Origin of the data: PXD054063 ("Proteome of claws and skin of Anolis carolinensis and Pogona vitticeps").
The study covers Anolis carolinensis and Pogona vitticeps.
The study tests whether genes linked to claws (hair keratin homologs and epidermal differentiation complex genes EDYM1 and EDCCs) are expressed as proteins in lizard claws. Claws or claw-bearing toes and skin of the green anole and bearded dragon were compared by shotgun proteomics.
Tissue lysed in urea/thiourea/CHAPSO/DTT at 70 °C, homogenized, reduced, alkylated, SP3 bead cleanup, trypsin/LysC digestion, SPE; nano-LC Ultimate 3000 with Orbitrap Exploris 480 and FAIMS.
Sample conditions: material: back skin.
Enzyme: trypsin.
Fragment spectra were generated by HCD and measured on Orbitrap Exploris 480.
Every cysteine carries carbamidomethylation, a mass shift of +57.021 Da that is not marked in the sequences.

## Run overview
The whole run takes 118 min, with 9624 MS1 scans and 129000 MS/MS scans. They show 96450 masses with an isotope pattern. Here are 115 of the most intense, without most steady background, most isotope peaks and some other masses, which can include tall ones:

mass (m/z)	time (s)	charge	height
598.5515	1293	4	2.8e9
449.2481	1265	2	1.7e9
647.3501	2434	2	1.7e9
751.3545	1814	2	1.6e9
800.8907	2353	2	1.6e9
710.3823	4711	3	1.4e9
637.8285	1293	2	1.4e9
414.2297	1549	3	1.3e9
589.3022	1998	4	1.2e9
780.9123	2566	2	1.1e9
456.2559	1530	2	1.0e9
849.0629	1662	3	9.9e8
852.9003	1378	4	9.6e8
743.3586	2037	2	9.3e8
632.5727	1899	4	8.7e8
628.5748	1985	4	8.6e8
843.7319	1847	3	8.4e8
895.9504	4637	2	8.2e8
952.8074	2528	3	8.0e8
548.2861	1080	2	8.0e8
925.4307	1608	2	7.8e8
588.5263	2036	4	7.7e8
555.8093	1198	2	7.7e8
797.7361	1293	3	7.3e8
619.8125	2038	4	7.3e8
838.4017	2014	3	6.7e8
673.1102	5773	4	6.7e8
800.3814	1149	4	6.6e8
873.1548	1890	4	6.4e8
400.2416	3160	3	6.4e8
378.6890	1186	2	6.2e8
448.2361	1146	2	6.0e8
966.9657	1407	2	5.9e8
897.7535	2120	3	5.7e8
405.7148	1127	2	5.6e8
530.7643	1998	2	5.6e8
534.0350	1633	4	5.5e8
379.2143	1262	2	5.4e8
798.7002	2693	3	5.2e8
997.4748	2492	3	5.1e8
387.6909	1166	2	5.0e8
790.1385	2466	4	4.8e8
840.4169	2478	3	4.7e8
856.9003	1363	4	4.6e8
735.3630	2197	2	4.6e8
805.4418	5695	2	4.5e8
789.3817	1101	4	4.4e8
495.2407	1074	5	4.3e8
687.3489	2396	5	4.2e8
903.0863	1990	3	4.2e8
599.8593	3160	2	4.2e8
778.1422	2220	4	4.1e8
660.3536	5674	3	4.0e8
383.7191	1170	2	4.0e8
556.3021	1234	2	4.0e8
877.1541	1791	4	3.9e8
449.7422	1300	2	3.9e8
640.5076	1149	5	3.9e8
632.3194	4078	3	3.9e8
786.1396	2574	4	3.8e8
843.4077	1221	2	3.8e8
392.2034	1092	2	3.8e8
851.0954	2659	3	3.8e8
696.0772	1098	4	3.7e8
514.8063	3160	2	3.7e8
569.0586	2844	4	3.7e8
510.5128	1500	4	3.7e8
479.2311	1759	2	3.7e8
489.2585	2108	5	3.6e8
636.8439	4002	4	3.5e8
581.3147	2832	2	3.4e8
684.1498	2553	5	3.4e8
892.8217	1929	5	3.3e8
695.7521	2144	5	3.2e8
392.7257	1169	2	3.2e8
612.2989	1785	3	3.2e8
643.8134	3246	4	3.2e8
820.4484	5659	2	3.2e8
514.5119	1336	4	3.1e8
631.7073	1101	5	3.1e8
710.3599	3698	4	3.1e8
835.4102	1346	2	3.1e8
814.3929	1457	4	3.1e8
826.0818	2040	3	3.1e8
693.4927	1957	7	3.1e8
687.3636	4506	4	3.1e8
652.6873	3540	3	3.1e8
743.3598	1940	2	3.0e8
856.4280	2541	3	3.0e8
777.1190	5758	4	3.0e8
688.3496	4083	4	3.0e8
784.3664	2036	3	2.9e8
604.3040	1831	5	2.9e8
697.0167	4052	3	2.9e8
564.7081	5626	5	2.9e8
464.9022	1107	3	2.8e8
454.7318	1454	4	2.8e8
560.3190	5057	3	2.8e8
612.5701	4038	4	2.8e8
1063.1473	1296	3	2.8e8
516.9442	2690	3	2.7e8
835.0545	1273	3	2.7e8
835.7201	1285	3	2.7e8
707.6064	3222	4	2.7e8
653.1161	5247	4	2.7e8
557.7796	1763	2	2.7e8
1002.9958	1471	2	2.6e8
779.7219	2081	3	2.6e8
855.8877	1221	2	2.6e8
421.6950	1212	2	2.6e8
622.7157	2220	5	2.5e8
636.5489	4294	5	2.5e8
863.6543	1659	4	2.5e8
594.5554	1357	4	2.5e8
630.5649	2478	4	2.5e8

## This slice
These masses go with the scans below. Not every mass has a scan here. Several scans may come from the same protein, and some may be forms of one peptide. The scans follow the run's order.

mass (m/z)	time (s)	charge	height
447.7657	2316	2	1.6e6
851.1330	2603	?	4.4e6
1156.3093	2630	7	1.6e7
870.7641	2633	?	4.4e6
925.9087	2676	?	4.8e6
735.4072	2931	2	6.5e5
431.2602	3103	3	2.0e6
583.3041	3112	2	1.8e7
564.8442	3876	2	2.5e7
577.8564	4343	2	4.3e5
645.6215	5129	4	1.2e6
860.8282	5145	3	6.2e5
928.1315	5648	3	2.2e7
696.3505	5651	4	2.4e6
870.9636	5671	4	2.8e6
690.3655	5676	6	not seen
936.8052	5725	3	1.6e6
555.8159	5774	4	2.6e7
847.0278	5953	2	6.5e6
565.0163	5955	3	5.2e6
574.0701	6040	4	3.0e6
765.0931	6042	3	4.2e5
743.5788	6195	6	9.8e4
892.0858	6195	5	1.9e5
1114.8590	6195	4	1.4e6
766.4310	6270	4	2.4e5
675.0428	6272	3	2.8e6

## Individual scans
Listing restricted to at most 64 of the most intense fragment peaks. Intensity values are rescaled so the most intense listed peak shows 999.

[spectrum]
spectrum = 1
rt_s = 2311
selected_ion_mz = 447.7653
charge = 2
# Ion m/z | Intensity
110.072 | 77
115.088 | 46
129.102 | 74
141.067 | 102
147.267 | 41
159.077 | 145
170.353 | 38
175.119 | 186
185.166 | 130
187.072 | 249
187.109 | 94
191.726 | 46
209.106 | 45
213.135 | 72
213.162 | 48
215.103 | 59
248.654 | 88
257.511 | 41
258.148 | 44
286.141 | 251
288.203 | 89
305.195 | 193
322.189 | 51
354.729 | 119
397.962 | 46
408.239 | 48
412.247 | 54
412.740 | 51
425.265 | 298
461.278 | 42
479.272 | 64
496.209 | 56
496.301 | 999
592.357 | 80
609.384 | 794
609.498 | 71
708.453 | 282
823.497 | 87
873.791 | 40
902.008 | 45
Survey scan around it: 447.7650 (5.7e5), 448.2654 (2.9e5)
Assignment: ADVLAHLR
ID confidence: 0.99
From: Collagen alpha-3(VI) chain isoform X2 (COL6A3, A0A6J0UD58)
Labelled peaks: Imm-H (110.07), a2 (159.08), y1 (175.12), int. VL-CO (185.17), b2 (187.07), int. DV-CO (187.11), int. AH (209.11), int. VL (213.16), int. DV (215.10), y4++ (248.65), a3 (258.15), b3 (286.14), y2 (288.20), y5++ (305.20), int. LAH (322.19), y6++ (354.73), y3-NH3 (408.24), y7++ (412.25), y3 (425.27), y4-NH3 (479.27), y4 (496.30), y5-NH3 (592.36), y5 (609.38), y6 (708.45)

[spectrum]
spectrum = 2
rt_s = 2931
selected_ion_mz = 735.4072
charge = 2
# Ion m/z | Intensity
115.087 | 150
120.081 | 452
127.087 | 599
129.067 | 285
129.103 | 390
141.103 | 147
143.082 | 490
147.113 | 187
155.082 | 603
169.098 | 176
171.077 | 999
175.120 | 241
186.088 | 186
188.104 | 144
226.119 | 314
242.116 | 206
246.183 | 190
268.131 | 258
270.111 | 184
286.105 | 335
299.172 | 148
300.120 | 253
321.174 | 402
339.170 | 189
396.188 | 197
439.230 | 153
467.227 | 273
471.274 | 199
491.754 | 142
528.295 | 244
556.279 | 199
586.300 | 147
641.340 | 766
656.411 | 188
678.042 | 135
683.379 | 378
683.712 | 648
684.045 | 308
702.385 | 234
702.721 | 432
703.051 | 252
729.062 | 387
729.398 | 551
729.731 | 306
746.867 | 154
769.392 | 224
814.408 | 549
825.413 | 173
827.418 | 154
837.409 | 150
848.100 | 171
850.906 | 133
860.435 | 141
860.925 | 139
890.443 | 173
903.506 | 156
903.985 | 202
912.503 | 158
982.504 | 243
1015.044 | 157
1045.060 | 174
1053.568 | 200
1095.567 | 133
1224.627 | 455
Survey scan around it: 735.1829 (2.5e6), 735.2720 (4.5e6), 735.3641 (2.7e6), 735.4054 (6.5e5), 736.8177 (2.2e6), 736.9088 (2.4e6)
Assignment: SRDDVLQPALEVK
ID confidence: 0.50
From: Collagen alpha-3(VI) chain isoform X2 (COL6A3, A0A6J0UD58), if the peptide is right
Labelled peaks: y1-H2O (129.10), y1 (147.11), y2 (246.18), b9++ (491.75), y6 (656.41), y12-NH3++ (683.38), b7 (814.41), b9 (982.50), b10 (1095.57), b11 (1224.63)

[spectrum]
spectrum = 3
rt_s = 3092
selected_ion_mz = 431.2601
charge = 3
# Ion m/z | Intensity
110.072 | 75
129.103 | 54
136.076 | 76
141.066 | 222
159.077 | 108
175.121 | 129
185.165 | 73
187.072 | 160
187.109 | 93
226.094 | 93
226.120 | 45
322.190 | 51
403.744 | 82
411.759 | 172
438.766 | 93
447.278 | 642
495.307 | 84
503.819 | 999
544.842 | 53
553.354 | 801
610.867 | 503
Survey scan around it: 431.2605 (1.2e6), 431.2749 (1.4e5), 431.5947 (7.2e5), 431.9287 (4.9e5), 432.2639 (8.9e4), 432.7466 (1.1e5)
Against scan 1, this peptide measures about 397.24 Da heavier. The peaks in common include scan 1's b2 and y1. Moved by the same mass, divided by the ion's charge: scan 1's y4++ to 447.28 (y7++ here), y5++ to 503.82 (y8++ here), y6++ to 553.35 (y9++ here), y7++ to 610.87 (y10++ here).
Assignment: ADVLAHLRQLR
ID confidence: 0.99
From: Collagen alpha-3(VI) chain isoform X2 (COL6A3, A0A6J0UD58)
Labelled peaks: Imm-H (110.07), a2 (159.08), y1 (175.12), b2 (187.07), int. LAH (322.19), y6++ (411.76), y7-NH3++ (438.77), y7++ (447.28), y8-NH3++ (495.31), y8++ (503.82), y9-NH3++ (544.84), y9++ (553.35), y10++ (610.87)

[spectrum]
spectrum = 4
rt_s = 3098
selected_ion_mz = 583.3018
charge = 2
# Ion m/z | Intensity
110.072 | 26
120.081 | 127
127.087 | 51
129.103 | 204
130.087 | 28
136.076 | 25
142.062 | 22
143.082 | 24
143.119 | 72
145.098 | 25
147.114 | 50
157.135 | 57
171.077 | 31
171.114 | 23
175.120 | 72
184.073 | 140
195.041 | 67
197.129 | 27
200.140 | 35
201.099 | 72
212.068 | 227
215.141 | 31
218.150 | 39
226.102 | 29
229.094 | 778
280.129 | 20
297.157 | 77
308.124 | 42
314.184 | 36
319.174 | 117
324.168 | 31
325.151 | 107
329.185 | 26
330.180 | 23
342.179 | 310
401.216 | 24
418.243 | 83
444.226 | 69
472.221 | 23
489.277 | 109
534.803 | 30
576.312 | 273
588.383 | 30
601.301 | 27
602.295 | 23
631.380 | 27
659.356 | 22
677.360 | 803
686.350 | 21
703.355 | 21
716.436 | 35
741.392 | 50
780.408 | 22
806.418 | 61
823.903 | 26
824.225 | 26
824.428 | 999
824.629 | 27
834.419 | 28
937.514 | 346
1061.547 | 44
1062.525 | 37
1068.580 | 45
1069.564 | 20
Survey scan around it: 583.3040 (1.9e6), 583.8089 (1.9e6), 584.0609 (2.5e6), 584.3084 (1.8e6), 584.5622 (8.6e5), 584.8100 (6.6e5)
Assignment: NNLFTSAVGSR
ID confidence: 0.99
From: Collagen alpha-3(VI) chain isoform X2 (COL6A3, A0A6J0UD58)
Labelled peaks: Imm-F (120.08), int. AV-CO (143.12), int. AV (171.11), y1 (175.12), a2 (201.10), b2-NH3 (212.07), b2 (229.09), a3 (314.18), y3 (319.17), b3-H2O (324.17), b3-NH3 (325.15), y7-H2O++ (330.18), b3 (342.18), y4-NH3 (401.22), y4 (418.24), b4-NH3 (472.22), y5 (489.28), y6 (576.31), y7-H2O (659.36), y7 (677.36), y8-H2O (806.42), y8 (824.43), y9 (937.51)

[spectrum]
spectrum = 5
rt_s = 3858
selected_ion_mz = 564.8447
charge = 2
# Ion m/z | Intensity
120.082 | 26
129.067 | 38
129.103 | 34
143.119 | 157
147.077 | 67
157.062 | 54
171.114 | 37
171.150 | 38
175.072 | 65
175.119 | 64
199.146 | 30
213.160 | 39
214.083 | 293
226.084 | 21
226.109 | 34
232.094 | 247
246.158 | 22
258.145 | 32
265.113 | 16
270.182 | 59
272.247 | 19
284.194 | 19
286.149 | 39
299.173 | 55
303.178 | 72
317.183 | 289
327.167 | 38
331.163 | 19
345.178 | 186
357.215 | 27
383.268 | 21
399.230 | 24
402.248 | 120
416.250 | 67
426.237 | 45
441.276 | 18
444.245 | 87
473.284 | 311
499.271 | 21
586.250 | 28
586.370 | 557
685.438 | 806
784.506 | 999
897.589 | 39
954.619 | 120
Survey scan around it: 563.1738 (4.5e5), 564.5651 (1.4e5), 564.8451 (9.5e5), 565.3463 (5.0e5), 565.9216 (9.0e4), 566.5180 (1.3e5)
Assignment: SSGIVVLAVGAR
ID confidence: 0.99
From: Collagen alpha-3(VI) chain isoform X2 (COL6A3, A0A6J0UD58)
Labelled peaks: int. GA (129.07), int. GI-CO (143.12), a2 (147.08), b2-H2O (157.06), int. GI (171.11), int. VV-CO (171.15), b2 (175.07), y1 (175.12), int. VV (199.15), int. IV (213.16), b3-H2O (214.08), b3 (232.09), y2 (246.16), int. SGI (258.15), int. GIV (270.18), y3-NH3 (286.15), int. AVGA (299.17), y3 (303.18), a4 (317.18), b4-H2O (327.17), b4 (345.18), int. SGIV (357.22), int. VVLA (383.27), y4 (402.25), a5 (416.25), b5-H2O (426.24), b5 (444.25), y5 (473.28), y6 (586.37), y7 (685.44), y8 (784.51), y9 (897.59), y10 (954.62)

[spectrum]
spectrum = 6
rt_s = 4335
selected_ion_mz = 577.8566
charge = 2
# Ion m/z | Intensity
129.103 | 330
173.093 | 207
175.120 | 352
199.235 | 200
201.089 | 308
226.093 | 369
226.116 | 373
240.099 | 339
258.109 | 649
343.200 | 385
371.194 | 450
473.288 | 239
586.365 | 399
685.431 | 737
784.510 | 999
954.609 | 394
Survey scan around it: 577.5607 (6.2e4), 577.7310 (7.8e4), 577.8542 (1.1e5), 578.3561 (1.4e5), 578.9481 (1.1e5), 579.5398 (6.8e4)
Relative to scan 5, the neutral mass is about 26.02 Da heavier. Shared peaks include that scan's y1, y5, y6, y7, y8 and y10. Shifted by that mass: that scan's b4 to 371.19.
Assignment: [+26.0157]-SSGIVVLAVGAR
ID confidence: 0.75
From: Collagen alpha-3(VI) chain isoform X2 (COL6A3, A0A6J0UD58), if the peptide is right
Labelled peaks: a2 (173.09), y1 (175.12), b2 (201.09), b3-H2O (240.10), b3 (258.11), a4 (343.20), b4 (371.19), y5 (473.29), y6 (586.37), y7 (685.43), y8 (784.51), y10 (954.61)

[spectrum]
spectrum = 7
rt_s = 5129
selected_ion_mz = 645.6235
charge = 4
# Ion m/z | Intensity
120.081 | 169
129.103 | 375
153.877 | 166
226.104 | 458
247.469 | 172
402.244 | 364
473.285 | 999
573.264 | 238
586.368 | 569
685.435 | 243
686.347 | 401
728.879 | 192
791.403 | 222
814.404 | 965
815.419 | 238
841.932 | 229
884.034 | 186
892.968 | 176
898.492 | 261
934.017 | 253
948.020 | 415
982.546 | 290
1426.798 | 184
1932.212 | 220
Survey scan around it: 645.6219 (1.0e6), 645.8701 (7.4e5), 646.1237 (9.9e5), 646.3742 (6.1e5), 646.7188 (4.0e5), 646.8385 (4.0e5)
Compared with scan 5, this peptide measures about 1450.79 Da heavier. The peaks in common include that scan's y4, y5, y6 and y7.
Assignment: SRDDVLQPALEVKSSGIVVLAVGAR
ID confidence: 0.90
From: Collagen alpha-3(VI) chain isoform X2 (COL6A3, A0A6J0UD58)
Labelled peaks: y4 (402.24), y5 (473.29), b5 (573.26), y6 (586.37), y7 (685.44), b6 (686.35), b7 (814.40), b16++ (841.93), b17++ (898.49), b18++ (948.02)

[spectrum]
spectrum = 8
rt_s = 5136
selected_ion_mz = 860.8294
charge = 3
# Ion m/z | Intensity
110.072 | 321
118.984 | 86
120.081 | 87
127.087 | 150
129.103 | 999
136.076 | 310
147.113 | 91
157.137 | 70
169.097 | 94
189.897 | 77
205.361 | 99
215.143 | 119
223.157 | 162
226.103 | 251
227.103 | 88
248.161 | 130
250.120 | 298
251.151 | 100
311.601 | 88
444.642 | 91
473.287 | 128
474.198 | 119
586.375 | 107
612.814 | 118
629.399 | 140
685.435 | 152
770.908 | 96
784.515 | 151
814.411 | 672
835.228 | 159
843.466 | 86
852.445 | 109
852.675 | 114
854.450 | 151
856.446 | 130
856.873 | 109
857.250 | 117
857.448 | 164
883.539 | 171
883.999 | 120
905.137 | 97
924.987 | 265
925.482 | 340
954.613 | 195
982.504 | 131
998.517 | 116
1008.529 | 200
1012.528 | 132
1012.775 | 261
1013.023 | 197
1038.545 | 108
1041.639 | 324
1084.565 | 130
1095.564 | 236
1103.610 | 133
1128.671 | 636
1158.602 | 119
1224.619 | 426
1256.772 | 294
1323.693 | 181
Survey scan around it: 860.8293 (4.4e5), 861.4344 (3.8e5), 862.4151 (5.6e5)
Assignment: SRDDVLQPALEVKSSGIVVLAVGAR as its M+1 isotope
ID confidence: 0.99
From: Collagen alpha-3(VI) chain isoform X2 (COL6A3, A0A6J0UD58)
Labelled peaks: y5 (473.29), b4 (474.20), y6 (586.38), b11++ (612.81), y7 (685.44), y8 (784.52), b7 (814.41), y18++ (883.54), y10 (954.61), b9 (982.50), y11 (1041.64), b10 (1095.56), y12 (1128.67), b11 (1224.62), y13 (1256.77), b12 (1323.69)

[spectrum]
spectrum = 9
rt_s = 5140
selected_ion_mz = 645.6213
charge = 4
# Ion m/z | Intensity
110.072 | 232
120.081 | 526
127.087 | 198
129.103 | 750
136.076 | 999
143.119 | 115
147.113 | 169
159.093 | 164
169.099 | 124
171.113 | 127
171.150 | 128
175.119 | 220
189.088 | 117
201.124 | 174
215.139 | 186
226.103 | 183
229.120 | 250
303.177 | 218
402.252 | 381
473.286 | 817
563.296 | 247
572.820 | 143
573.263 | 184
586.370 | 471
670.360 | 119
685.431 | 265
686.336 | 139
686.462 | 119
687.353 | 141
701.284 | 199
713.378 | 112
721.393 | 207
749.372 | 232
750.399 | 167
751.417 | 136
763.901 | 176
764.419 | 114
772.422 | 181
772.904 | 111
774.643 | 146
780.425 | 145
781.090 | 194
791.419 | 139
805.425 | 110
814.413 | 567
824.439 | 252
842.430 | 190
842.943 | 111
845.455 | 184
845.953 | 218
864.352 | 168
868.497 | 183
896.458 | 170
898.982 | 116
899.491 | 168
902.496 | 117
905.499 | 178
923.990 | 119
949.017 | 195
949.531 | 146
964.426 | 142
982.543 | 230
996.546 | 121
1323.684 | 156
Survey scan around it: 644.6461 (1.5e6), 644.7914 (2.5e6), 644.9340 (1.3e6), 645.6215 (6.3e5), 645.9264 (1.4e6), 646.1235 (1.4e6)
Same precursor as scan 7 and at about the same time. Shared peaks include scan 7's b5, b6, b7, y4, y5, y6 and y7.
Assignment: SRDDVLQPALEVKSSGIVVLAVGAR
ID confidence: 0.90
From: Collagen alpha-3(VI) chain isoform X2 (COL6A3, A0A6J0UD58)
Labelled peaks: y1 (175.12), y3 (303.18), y4 (402.25), y5 (473.29), b5 (573.26), y6 (586.37), y7 (685.43), b6 (686.34), b7 (814.41), b12 (1323.68)

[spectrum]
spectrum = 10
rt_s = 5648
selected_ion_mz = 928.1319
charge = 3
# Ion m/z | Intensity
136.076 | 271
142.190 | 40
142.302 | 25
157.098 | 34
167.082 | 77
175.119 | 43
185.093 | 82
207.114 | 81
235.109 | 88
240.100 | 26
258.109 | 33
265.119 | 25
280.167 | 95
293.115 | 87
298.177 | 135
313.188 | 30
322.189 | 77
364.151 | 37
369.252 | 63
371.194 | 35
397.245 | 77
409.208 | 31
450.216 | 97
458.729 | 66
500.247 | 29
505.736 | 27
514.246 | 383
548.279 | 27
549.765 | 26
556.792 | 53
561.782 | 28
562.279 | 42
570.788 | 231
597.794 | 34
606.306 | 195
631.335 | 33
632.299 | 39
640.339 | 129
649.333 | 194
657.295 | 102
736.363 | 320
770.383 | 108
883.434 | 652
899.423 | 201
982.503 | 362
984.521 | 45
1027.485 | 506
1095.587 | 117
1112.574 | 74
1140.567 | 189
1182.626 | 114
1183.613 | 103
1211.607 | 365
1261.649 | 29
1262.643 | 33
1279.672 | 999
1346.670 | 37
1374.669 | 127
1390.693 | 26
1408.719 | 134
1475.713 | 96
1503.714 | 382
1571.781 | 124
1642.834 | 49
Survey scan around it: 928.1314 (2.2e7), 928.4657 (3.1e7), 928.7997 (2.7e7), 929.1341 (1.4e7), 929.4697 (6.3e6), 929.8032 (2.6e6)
Assignment: NADRAELEQIAYEPSLVFSPTEFR
ID confidence: 0.99
From: Collagen alpha-3(VI) chain isoform X2 (COL6A3, A0A6J0UD58)
Labelled peaks: Imm-Y (136.08), int. PS-CO (157.10), int. PS-H2O (167.08), y1 (175.12), int. PS (185.09), int. AY-CO (207.11), int. AY (235.11), int. EQ-H2O (240.10), int. EQ (258.11), int. YE-CO (265.12), int. PSL-H2O (280.17), int. YE (293.12), int. PSL (298.18), int. QIA (313.19), y2 (322.19), int. AYE (364.15), int. LEQ (371.19), int. PSLV (397.25), b8++ (450.22), b9-NH3++ (505.74), b9++ (514.25), b10-H2O++ (561.78), b10-NH3++ (562.28), b10++ (570.79), b11-NH3++ (597.79), b11++ (606.31), y11-H2O++ (631.34), y11++ (640.34), y5 (649.33), b6 (657.30), y6 (736.36), b7 (770.38), y7 (883.43), b8 (899.42), y8 (982.50), b9 (1027.49), y9 (1095.59), a10 (1112.57), b10 (1140.57), y10 (1182.63), a11 (1183.61), b11 (1211.61), y11-NH3 (1262.64), y11 (1279.67), a12 (1346.67), b12 (1374.67), y12-H2O (1390.69), y12 (1408.72), a13 (1475.71), b13 (1503.71), y13 (1571.78)

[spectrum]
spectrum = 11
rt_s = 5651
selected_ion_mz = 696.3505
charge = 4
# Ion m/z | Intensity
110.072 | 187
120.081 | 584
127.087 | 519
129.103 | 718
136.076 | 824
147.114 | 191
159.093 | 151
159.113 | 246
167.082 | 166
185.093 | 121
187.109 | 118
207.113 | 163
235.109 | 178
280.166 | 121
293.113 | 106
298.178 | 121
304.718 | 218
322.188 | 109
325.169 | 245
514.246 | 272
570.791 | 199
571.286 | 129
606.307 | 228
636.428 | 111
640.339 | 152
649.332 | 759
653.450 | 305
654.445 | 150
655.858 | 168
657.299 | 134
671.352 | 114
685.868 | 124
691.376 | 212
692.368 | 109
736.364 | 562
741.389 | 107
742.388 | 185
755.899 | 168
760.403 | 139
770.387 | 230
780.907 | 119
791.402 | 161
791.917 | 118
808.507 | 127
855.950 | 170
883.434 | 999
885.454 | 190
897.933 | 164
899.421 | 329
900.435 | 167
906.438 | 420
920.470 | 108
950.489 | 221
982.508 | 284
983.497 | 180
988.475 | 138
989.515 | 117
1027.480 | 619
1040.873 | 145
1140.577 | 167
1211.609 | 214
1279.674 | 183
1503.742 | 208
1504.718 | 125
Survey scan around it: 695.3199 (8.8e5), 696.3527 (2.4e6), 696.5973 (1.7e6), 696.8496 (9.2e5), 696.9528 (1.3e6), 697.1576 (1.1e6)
Same neutral mass as scan 10, in a different charge state and at about the same time. Shared peaks include that scan's b11++, y2, y5, y6, y7, y8, y11 and y11++.
Assignment: NADRAELEQIAYEPSLVFSPTEFR
ID confidence: 0.99
From: Collagen alpha-3(VI) chain isoform X2 (COL6A3, A0A6J0UD58)
Labelled peaks: Imm-F (120.08), Imm-Y (136.08), int. PS-H2O (167.08), int. PS (185.09), int. AY-CO (207.11), int. AY (235.11), int. PSL-H2O (280.17), int. YE (293.11), int. PSL (298.18), y2 (322.19), y5++ (325.17), b9++ (514.25), b10++ (570.79), b11++ (606.31), y11++ (640.34), y5 (649.33), b6 (657.30), y6 (736.36), a7 (742.39), b7 (770.39), y7 (883.43), b8 (899.42), b17++ (950.49), y8 (982.51), b9 (1027.48), b10 (1140.58), b11 (1211.61), y11 (1279.67)

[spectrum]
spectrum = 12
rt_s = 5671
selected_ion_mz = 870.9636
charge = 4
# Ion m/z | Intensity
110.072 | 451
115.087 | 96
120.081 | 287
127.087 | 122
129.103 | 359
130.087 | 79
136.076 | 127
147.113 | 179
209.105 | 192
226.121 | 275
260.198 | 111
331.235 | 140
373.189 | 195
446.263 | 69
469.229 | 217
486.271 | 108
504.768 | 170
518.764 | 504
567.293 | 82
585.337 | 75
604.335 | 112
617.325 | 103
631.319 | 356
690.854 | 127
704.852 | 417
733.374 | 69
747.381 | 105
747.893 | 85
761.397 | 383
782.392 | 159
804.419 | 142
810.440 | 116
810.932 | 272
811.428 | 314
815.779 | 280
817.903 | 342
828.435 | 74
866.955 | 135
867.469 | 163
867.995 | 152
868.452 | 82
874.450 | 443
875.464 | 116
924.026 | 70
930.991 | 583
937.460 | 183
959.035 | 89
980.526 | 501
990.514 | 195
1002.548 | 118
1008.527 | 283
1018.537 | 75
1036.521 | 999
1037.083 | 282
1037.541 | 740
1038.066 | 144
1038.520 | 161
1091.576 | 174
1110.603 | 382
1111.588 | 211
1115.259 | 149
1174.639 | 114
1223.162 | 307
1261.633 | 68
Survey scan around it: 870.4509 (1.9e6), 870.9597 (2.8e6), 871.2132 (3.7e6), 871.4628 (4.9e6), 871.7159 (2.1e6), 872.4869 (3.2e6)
Assignment: HAGSRIEEGVPQFLVLLAAGRSSDSVAESADALK
ID confidence: 0.99
From: Collagen alpha-3(VI) chain isoform X2 (COL6A3, A0A6J0UD58)
Labelled peaks: Imm-H (110.07), Imm-F (120.08), y1-H2O (129.10), y1-NH3 (130.09), y1 (147.11), b2 (209.11), int. PQ (226.12), y2 (260.20), y3 (331.24), int. PQF (373.19), y4 (446.26), b9++ (469.23), int. SRIE (486.27), b10++ (518.76), b11++ (567.29), y6 (604.34), b12++ (631.32), b13++ (704.85), y7 (733.37), b14++ (761.40), y16++ (782.39), y8 (804.42), b15++ (810.93), b15++ 13C (811.43), y24+++ (815.78), y17++ (817.90), b16++ (867.47), y18++ (874.45), b17++ (924.03), y19++ (930.99), b9 (937.46), y20++ (980.53), y10 (990.51), a10 (1008.53), b10 (1036.52), y32+++ (1091.58), y22++ (1110.60), y33+++ (1115.26), y23++ (1174.64), y24++ (1223.16), b12 (1261.63)

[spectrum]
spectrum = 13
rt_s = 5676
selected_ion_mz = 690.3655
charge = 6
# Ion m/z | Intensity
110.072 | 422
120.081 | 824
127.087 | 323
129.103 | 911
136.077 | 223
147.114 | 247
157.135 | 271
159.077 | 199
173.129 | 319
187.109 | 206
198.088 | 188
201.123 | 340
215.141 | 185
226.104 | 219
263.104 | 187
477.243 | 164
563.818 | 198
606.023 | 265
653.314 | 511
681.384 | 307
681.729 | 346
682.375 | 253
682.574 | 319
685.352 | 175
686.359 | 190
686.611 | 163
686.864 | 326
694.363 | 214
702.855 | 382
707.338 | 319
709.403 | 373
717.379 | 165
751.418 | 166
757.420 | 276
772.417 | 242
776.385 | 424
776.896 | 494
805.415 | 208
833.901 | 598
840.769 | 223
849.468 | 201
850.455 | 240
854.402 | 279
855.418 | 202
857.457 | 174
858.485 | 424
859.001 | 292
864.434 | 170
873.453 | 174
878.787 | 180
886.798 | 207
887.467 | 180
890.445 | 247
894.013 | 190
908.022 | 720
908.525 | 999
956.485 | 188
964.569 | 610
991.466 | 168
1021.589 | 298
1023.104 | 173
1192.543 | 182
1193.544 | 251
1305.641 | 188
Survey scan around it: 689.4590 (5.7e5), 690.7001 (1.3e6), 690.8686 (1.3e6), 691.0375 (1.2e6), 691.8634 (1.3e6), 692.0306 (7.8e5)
Assignment: ADVLAHLRQLRLQGGSVLNTGSALDFVLSNHFTETGGSR
ID confidence: 0.90
From: Collagen alpha-3(VI) chain isoform X2 (COL6A3, A0A6J0UD58)
Labelled peaks: Imm-H (110.07), Imm-F (120.08), a2 (159.08), y5 (477.24), y12++ (653.31), b19+++ (681.38), y13++ (702.86), y7 (707.34), y14++ (776.39), y15++ (833.90), y8 (854.40), b16++ (858.49), y16++ (890.45), b17++ (908.02), b17++ 13C (908.53), b18++ (964.57), y9 (991.47), b19++ (1021.59), y11 (1192.54), y11 13C (1193.54), y12 (1305.64)

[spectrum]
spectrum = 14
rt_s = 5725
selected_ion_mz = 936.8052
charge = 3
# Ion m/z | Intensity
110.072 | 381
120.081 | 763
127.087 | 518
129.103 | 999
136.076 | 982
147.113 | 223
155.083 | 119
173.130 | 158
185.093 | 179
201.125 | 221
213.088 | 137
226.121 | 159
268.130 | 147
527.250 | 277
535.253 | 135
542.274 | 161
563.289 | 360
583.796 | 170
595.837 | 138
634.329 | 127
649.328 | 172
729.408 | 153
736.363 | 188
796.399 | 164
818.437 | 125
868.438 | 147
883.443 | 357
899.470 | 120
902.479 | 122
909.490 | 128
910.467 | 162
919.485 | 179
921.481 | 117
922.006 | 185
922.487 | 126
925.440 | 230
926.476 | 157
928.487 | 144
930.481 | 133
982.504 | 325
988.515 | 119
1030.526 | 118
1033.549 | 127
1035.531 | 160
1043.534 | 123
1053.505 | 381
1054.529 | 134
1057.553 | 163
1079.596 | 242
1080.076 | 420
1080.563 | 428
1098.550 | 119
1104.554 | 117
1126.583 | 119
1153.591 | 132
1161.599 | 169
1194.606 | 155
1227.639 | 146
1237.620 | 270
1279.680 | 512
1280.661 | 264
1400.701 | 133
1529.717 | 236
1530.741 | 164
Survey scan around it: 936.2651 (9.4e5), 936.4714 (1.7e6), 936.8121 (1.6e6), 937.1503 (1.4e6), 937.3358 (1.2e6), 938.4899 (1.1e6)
Assignment: unassigned

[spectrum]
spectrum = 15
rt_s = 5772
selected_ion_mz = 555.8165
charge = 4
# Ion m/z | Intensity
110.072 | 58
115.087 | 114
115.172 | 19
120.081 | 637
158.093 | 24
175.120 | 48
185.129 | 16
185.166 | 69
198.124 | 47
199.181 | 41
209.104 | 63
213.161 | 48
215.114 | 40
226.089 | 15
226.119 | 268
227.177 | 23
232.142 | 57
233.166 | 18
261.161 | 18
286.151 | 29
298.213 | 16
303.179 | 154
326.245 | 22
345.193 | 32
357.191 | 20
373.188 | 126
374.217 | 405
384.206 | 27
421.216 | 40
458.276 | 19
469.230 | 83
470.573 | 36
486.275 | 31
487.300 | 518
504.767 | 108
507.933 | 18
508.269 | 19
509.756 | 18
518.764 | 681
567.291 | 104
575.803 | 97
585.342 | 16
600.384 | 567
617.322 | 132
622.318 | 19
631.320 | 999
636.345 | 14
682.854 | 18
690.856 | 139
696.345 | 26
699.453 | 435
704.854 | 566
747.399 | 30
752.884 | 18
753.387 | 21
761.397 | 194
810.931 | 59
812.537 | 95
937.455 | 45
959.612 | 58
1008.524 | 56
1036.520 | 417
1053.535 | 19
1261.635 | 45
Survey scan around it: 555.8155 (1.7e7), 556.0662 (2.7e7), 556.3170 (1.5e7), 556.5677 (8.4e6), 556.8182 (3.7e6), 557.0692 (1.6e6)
Relative to scan 12, the neutral mass is about 1260.59 Da lighter. Shared peaks include scan 12's b10, b10++, b11++, b12, b12++, b13++, b14++ and b15++.
Assignment: HAGSRIEEGVPQFLVLLAAGR
ID confidence: 0.99
From: Collagen alpha-3(VI) chain isoform X2 (COL6A3, A0A6J0UD58)
Labelled peaks: Imm-H (110.07), Imm-F (120.08), y1-NH3 (158.09), y1 (175.12), int. LA (185.13), int. LV-CO (185.17), int. PQ-CO (198.12), int. LL-CO (199.18), b2 (209.10), int. LV (213.16), y2-NH3 (215.11), int. PQ (226.12), int. LL (227.18), y2 (232.14), int. FL-CO (233.17), int. FL (261.16), y3-NH3 (286.15), int. LLA (298.21), y3 (303.18), int. LVL (326.25), y4-NH3 (357.19), int. PQF (373.19), y4 (374.22), b12+++ (421.22), b9++ (469.23), int. PQFL (486.28), y5 (487.30), b14+++ (507.93), b14+++ 13C (508.27), b10-H2O++ (509.76), b10++ (518.76), b11++ (567.29), int. PQFLV (585.34), y6 (600.38), b12-H2O++ (622.32), b12++ (631.32), b13-NH3++ (696.35), y7 (699.45), b13++ (704.85), b14-NH3++ (752.88), b14-NH3++ 13C (753.39), b14++ (761.40), b15++ (810.93), y8 (812.54), b9 (937.46), y9 (959.61), a10 (1008.52), b10 (1036.52), b12 (1261.64)

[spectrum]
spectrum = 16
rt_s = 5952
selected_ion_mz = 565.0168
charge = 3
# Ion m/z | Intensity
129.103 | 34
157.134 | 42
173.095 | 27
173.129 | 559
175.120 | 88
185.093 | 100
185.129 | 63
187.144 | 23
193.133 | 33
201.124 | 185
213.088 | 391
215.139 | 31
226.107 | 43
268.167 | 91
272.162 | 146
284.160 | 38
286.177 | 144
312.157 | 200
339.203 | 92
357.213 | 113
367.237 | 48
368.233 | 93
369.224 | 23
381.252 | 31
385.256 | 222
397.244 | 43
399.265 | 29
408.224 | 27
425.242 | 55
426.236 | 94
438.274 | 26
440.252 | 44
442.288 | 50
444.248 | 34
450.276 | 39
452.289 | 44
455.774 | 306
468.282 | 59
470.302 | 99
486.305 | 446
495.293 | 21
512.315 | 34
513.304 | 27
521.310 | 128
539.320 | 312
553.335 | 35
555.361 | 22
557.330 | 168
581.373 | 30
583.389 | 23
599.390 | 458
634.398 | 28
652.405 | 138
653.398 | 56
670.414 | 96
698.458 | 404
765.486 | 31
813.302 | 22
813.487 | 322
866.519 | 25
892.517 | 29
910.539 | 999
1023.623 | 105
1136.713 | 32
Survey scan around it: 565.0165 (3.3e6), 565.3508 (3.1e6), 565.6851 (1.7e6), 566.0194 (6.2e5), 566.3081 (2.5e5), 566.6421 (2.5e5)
Assignment: TVALTAILPDVITPIR
ID confidence: 0.99
From: Collagen alpha-3(VI) chain isoform X2 (COL6A3, A0A6J0UD58)
Labelled peaks: int. AL-CO (157.13), a2 (173.13), y1 (175.12), int. PD-CO (185.09), int. AL (185.13), int. LT-CO (187.14), y3++ (193.13), b2 (201.12), int. PD (213.09), int. LT (215.14), int. ALT-H2O (268.17), b3 (272.16), int. ALT (286.18), int. PDV (312.16), int. ALTA (357.21), b4-H2O (367.24), y3-NH3 (368.23), y3 (385.26), int. LTAI (399.27), int. LPDV (425.24), y8++ (455.77), b5-H2O (468.28), y4 (486.31), y9++ (512.32), b6-H2O (539.32), b6 (557.33), y5 (599.39), b7-H2O (652.41), b7 (670.41), y6 (698.46), b8-H2O (765.49), y7 (813.49), y8 (910.54), y9 (1023.62), y10 (1136.71)

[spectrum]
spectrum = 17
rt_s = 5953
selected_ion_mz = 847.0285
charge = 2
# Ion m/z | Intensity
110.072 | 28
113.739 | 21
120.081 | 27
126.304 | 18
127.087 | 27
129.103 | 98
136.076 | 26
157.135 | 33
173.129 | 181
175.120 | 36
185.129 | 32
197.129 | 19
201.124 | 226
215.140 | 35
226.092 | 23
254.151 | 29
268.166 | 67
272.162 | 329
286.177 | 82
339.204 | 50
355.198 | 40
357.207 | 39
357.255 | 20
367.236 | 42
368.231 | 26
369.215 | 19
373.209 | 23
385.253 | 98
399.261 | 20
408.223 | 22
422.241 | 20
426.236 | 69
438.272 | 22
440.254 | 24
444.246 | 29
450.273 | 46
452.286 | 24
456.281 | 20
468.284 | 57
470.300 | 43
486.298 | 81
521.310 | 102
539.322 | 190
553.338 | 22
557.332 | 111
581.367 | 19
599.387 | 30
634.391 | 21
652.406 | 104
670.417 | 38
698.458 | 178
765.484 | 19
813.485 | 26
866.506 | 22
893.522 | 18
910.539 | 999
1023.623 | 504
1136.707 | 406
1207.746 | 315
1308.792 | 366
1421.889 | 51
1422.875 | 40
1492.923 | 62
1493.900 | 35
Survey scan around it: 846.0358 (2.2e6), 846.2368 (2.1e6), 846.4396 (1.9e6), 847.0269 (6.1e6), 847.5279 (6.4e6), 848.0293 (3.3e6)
The same neutral mass as scan 16, in a different charge state and at about the same time. Shared peaks include scan 16's y1, y3, y5, y6, y7, y8, y9 and y10.
Assignment: TVALTAILPDVITPIR
ID confidence: 0.90
From: Collagen alpha-3(VI) chain isoform X2 (COL6A3, A0A6J0UD58)
Labelled peaks: int. AL-CO (157.14), a2 (173.13), y1 (175.12), int. AL (185.13), int. LT-H2O (197.13), b2 (201.12), int. LT (215.14), b3-H2O (254.15), int. ALT-H2O (268.17), b3 (272.16), int. ALT (286.18), b4-H2O (367.24), y3-NH3 (368.23), y3 (385.25), int. LTAI (399.26), b5-H2O (468.28), b5 (486.30), b6-H2O (539.32), b6 (557.33), y5 (599.39), b7-H2O (652.41), b7 (670.42), y6 (698.46), b8-H2O (765.48), y7 (813.49), y8-NH3 (893.52), y8 (910.54), y9 (1023.62), y10 (1136.71), b12 (1207.75), b13 (1308.79), y13 (1421.89), y14 (1492.92)

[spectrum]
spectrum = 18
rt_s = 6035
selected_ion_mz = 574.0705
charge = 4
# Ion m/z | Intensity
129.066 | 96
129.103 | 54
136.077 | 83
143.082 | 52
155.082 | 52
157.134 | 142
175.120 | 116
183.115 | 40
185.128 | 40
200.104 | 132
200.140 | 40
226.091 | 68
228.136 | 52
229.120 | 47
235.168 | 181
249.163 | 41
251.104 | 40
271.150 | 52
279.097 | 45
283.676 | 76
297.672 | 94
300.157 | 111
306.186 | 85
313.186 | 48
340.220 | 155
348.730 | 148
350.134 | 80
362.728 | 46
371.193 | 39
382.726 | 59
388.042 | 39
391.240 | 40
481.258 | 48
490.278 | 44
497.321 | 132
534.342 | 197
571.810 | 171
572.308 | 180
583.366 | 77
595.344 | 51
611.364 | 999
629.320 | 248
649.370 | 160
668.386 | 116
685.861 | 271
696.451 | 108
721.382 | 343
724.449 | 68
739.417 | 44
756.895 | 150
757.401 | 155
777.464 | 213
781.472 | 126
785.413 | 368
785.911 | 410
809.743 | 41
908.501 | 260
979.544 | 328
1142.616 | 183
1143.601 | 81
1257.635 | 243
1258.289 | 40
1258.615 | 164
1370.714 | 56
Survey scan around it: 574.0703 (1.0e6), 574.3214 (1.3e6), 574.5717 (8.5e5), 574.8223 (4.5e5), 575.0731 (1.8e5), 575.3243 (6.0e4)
Assignment: GGRILNIGAALDYAMKDLFVR
ID confidence: 0.99
From: Collagen alpha-3(VI) chain isoform X2 (COL6A3, A0A6J0UD58)
Labelled peaks: int. GA (129.07), int. AA (143.08), int. AL-CO (157.13), y1 (175.12), int. AL (185.13), int. GAA (200.10), int. LN-CO (200.14), int. LN (228.14), int. LD (229.12), b5++ (249.16), int. DY-CO (251.10), b3 (271.15), int. DY (279.10), b6-NH3++ (297.67), int. ALD (300.16), b6++ (306.19), int. IGAA (313.19), int. DYA (350.13), b7++ (362.73), int. AALD (371.19), b8-NH3++ (382.73), b8++ (391.24), y12+++ (481.26), y8++ (490.28), b5 (497.32), y4 (534.34), y9++ (571.81), y9++ 13C (572.31), a6 (583.37), b6 (611.36), y10++ (629.32), y5 (649.37), y11++ (685.86), a7 (696.45), y12++ (721.38), b7 (724.45), y13++ (756.90), y13++ 13C (757.40), y6 (777.46), b8 (781.47), y14++ (785.41), y14++ 13C (785.91), y7 (908.50), y8 (979.54), y9 (1142.62), y10 (1257.64), y11 (1370.71)

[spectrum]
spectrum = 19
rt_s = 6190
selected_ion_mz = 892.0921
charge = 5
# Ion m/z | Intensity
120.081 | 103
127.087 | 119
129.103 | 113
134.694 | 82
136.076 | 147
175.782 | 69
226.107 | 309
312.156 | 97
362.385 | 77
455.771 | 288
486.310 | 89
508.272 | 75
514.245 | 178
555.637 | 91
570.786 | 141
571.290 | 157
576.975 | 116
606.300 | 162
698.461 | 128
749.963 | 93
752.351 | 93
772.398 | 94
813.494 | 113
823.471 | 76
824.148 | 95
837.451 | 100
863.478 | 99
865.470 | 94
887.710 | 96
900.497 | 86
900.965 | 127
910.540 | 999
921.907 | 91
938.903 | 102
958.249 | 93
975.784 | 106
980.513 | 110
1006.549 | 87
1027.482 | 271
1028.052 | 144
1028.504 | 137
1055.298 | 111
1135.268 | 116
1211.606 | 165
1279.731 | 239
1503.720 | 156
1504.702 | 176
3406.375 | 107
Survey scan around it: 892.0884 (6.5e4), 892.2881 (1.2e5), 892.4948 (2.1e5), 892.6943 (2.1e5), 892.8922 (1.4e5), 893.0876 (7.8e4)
Relative to scan 10, the neutral mass is about 1674.05 Da heavier. Shared peaks include that scan's b9, b9++, b10++, b11, b11++ and b13.
Assignment: NADRAELEQIAYEPSLVFSPTEFRTVALTAILPDVITPIR
ID confidence: 0.60
From: Collagen alpha-3(VI) chain isoform X2 (COL6A3, A0A6J0UD58), if the peptide is right
Labelled peaks: Imm-F (120.08), Imm-Y (136.08), int. PDV (312.16), y8++ (455.77), y4 (486.31), b9++ (514.25), b10++ (570.79), b10++ 13C (571.29), b11++ (606.30), y6 (698.46), b13++ (752.35), y7 (813.49), y8 (910.54), b9 (1027.48), b11 (1211.61), b13 (1503.72)

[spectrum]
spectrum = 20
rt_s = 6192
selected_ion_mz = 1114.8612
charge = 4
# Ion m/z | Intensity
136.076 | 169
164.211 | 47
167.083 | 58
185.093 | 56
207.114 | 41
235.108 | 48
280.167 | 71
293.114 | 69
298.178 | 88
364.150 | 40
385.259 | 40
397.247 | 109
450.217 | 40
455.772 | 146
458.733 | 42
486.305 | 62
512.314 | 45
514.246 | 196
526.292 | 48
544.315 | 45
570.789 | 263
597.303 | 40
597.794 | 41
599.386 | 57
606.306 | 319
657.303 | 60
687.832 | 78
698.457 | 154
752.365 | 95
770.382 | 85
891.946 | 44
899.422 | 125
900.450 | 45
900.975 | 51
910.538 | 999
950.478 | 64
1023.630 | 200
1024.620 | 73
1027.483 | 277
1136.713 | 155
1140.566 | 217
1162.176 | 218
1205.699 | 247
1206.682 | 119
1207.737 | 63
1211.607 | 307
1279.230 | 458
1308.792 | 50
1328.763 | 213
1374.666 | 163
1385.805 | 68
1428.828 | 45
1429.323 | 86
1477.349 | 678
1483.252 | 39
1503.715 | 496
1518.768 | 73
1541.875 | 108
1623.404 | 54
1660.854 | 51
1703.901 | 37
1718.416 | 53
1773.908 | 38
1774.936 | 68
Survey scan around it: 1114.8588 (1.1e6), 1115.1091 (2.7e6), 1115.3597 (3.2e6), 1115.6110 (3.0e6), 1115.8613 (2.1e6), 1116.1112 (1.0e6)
Relative to scan 10, the neutral mass is about 1674.04 Da heavier. Recurring here: scan 10's b9, b9++, b10, b10++, b11, b11++, b12 and b13. Moved by the same mass, divided by the ion's charge: scan 10's y11++ to 1477.35 (y27++ here).
Assignment: NADRAELEQIAYEPSLVFSPTEFRTVALTAILPDVITPIR
ID confidence: 0.99
From: Collagen alpha-3(VI) chain isoform X2 (COL6A3, A0A6J0UD58)
Labelled peaks: Imm-Y (136.08), int. PS-H2O (167.08), int. PS (185.09), int. AY-CO (207.11), int. AY (235.11), int. PSL-H2O (280.17), int. YE (293.11), int. PSL (298.18), int. AYE (364.15), y3 (385.26), int. PSLV (397.25), b8++ (450.22), y8++ (455.77), y4 (486.31), y9++ (512.31), b9++ (514.25), int. PDVIT (526.29), int. PSLVF (544.32), b10++ (570.79), b11-H2O++ (597.30), b11-NH3++ (597.79), y5 (599.39), b11++ (606.31), b6 (657.30), b12++ (687.83), y6 (698.46), b13++ (752.37), b7 (770.38), b16-H2O++ (891.95), b8 (899.42), y8 (910.54), b17++ (950.48), y9 (1023.63), b9 (1027.48), y10 (1136.71), b10 (1140.57), y21++ (1162.18), y22++ (1205.70), y11 (1207.74), b11 (1211.61), y23++ (1279.23), y12 (1308.79), y24++ (1328.76), b12 (1374.67), y26++ (1428.83), y26++ 13C (1429.32), y27++ (1477.35), b13 (1503.72), y28++ (1541.88), y29++ (1623.40), b30++ (1660.85), b32++ (1773.91)

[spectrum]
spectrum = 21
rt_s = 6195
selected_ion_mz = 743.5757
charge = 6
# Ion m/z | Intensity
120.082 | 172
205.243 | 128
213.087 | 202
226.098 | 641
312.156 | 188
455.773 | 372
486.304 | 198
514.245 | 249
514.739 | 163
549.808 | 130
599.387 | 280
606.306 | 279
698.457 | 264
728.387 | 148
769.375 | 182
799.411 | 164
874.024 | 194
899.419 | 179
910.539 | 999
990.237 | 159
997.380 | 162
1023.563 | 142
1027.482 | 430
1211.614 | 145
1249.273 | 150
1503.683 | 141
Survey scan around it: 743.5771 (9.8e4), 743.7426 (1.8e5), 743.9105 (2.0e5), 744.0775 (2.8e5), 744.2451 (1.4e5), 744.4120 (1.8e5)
Same neutral mass as scan 20, at another charge and at about the same time. Recurring here: that scan's b9++, b11, b11++, y4, y5, y6, y8 and y8++.
Assignment: NADRAELEQIAYEPSLVFSPTEFRTVALTAILPDVITPIR
ID confidence: 0.60
From: Collagen alpha-3(VI) chain isoform X2 (COL6A3, A0A6J0UD58), if the peptide is right
Labelled peaks: Imm-F (120.08), int. PD (213.09), int. PDV (312.16), y8++ (455.77), y4 (486.30), b9++ (514.25), y5 (599.39), b11++ (606.31), y6 (698.46), b8 (899.42), y8 (910.54), b9 (1027.48), b11 (1211.61)

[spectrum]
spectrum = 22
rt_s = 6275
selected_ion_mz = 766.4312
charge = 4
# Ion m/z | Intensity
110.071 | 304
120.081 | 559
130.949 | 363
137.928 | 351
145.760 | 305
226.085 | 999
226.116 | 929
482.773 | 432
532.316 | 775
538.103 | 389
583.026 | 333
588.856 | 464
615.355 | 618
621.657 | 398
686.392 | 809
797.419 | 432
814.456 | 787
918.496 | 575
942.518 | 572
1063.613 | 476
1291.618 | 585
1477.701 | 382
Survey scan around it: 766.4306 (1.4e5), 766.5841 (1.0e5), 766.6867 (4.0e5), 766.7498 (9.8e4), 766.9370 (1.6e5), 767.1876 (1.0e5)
Assignment: IAENVPQVLVLLAAGPSVDSFQQAANALAR
ID confidence: 0.60
From: Collagen alpha-3(VI) chain isoform X2 (COL6A3, A0A6J0UD58), if the peptide is right
Labelled peaks: Imm-F (120.08), y6 (615.36), y7 (686.39), y8-NH3 (797.42), y8 (814.46), y9 (942.52), b10 (1063.61), y12 (1291.62)

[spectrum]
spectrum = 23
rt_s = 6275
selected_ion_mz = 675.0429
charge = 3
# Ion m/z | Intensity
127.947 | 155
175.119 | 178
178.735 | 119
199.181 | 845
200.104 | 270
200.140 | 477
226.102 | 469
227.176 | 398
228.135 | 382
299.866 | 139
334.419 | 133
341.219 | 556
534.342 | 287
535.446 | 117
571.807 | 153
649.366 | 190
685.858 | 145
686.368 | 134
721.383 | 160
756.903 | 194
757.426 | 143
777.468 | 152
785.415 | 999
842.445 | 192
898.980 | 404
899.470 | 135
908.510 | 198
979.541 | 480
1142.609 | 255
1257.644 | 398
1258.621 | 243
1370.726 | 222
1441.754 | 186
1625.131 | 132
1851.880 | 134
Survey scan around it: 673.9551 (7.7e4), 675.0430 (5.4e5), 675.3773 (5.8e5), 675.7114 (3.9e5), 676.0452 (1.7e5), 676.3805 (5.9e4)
Against scan 18, the neutral mass is about 270.15 Da lighter. The peaks in common include scan 18's y9, y9++, y10, y11, y11++, y12++, y13++ and y14++. Moved by the same mass: scan 18's b5 to 227.18 (b2 here), b6 to 341.22 (b3 here).
Assignment: ILNIGAALDYAMKDLFVR
ID confidence: 0.99
From: Collagen alpha-3(VI) chain isoform X2 (COL6A3, A0A6J0UD58)
Labelled peaks: y1 (175.12), a2 (199.18), int. GAA (200.10), int. LN-CO (200.14), b2 (227.18), int. LN (228.14), b3 (341.22), y4 (534.34), y9++ (571.81), y5 (649.37), y11++ (685.86), y12++ (721.38), y13++ (756.90), y6 (777.47), y14++ (785.42), y16++ (898.98), y7 (908.51), y8 (979.54), y9 (1142.61), y10 (1257.64), y11 (1370.73), y12 (1441.75)

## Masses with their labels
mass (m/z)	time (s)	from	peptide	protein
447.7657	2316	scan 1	ADVLAHLR	COL6A3
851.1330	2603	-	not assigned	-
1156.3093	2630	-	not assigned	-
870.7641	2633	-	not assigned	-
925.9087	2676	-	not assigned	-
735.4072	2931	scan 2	SRDDVLQPALEVK (uncertain)	COL6A3, if the peptide is right
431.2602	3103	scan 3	ADVLAHLRQLR	COL6A3
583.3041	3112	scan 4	NNLFTSAVGSR	COL6A3
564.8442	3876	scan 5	SSGIVVLAVGAR	COL6A3
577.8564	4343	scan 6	[+26.0157]-SSGIVVLAVGAR (uncertain)	COL6A3, if the peptide is right
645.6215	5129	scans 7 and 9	SRDDVLQPALEVKSSGIVVLAVGAR	COL6A3
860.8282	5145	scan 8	SRDDVLQPALEVKSSGIVVLAVGAR as its M+1 isotope	COL6A3
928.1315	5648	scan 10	NADRAELEQIAYEPSLVFSPTEFR	COL6A3
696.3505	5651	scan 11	NADRAELEQIAYEPSLVFSPTEFR	COL6A3
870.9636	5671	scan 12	HAGSRIEEGVPQFLVLLAAGRSSDSVAESADALK	COL6A3
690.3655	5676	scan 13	ADVLAHLRQLRLQGGSVLNTGSALDFVLSNHFTETGGSR	COL6A3
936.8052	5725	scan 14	not assigned	-
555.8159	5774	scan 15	HAGSRIEEGVPQFLVLLAAGR	COL6A3
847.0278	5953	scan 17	TVALTAILPDVITPIR	COL6A3
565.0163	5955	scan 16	TVALTAILPDVITPIR	COL6A3
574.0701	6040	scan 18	GGRILNIGAALDYAMKDLFVR	COL6A3
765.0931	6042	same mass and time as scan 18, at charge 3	GGRILNIGAALDYAMKDLFVR	COL6A3
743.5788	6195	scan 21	NADRAELEQIAYEPSLVFSPTEFRTVALTAILPDVITPIR (uncertain)	COL6A3, if the peptide is right
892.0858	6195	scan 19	NADRAELEQIAYEPSLVFSPTEFRTVALTAILPDVITPIR (uncertain)	COL6A3, if the peptide is right
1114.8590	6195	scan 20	NADRAELEQIAYEPSLVFSPTEFRTVALTAILPDVITPIR	COL6A3
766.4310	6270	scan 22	IAENVPQVLVLLAAGPSVDSFQQAANALAR (uncertain)	COL6A3, if the peptide is right
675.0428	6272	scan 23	ILNIGAALDYAMKDLFVR	COL6A3

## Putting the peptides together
- Scans 1, 3, 4, 5, 7, 8, 9, 10, 11, 12, 13, 15, 16, 17, 18, 20 and 23: 13 peptides of Collagen alpha-3(VI) chain isoform X2 (COL6A3, A0A6J0UD58). These scans cover residues 533-543, 560-624, 705-743 and 915-969 of its 3058 residues. Scans 2, 6, 19, 21 and 22 may belong here too.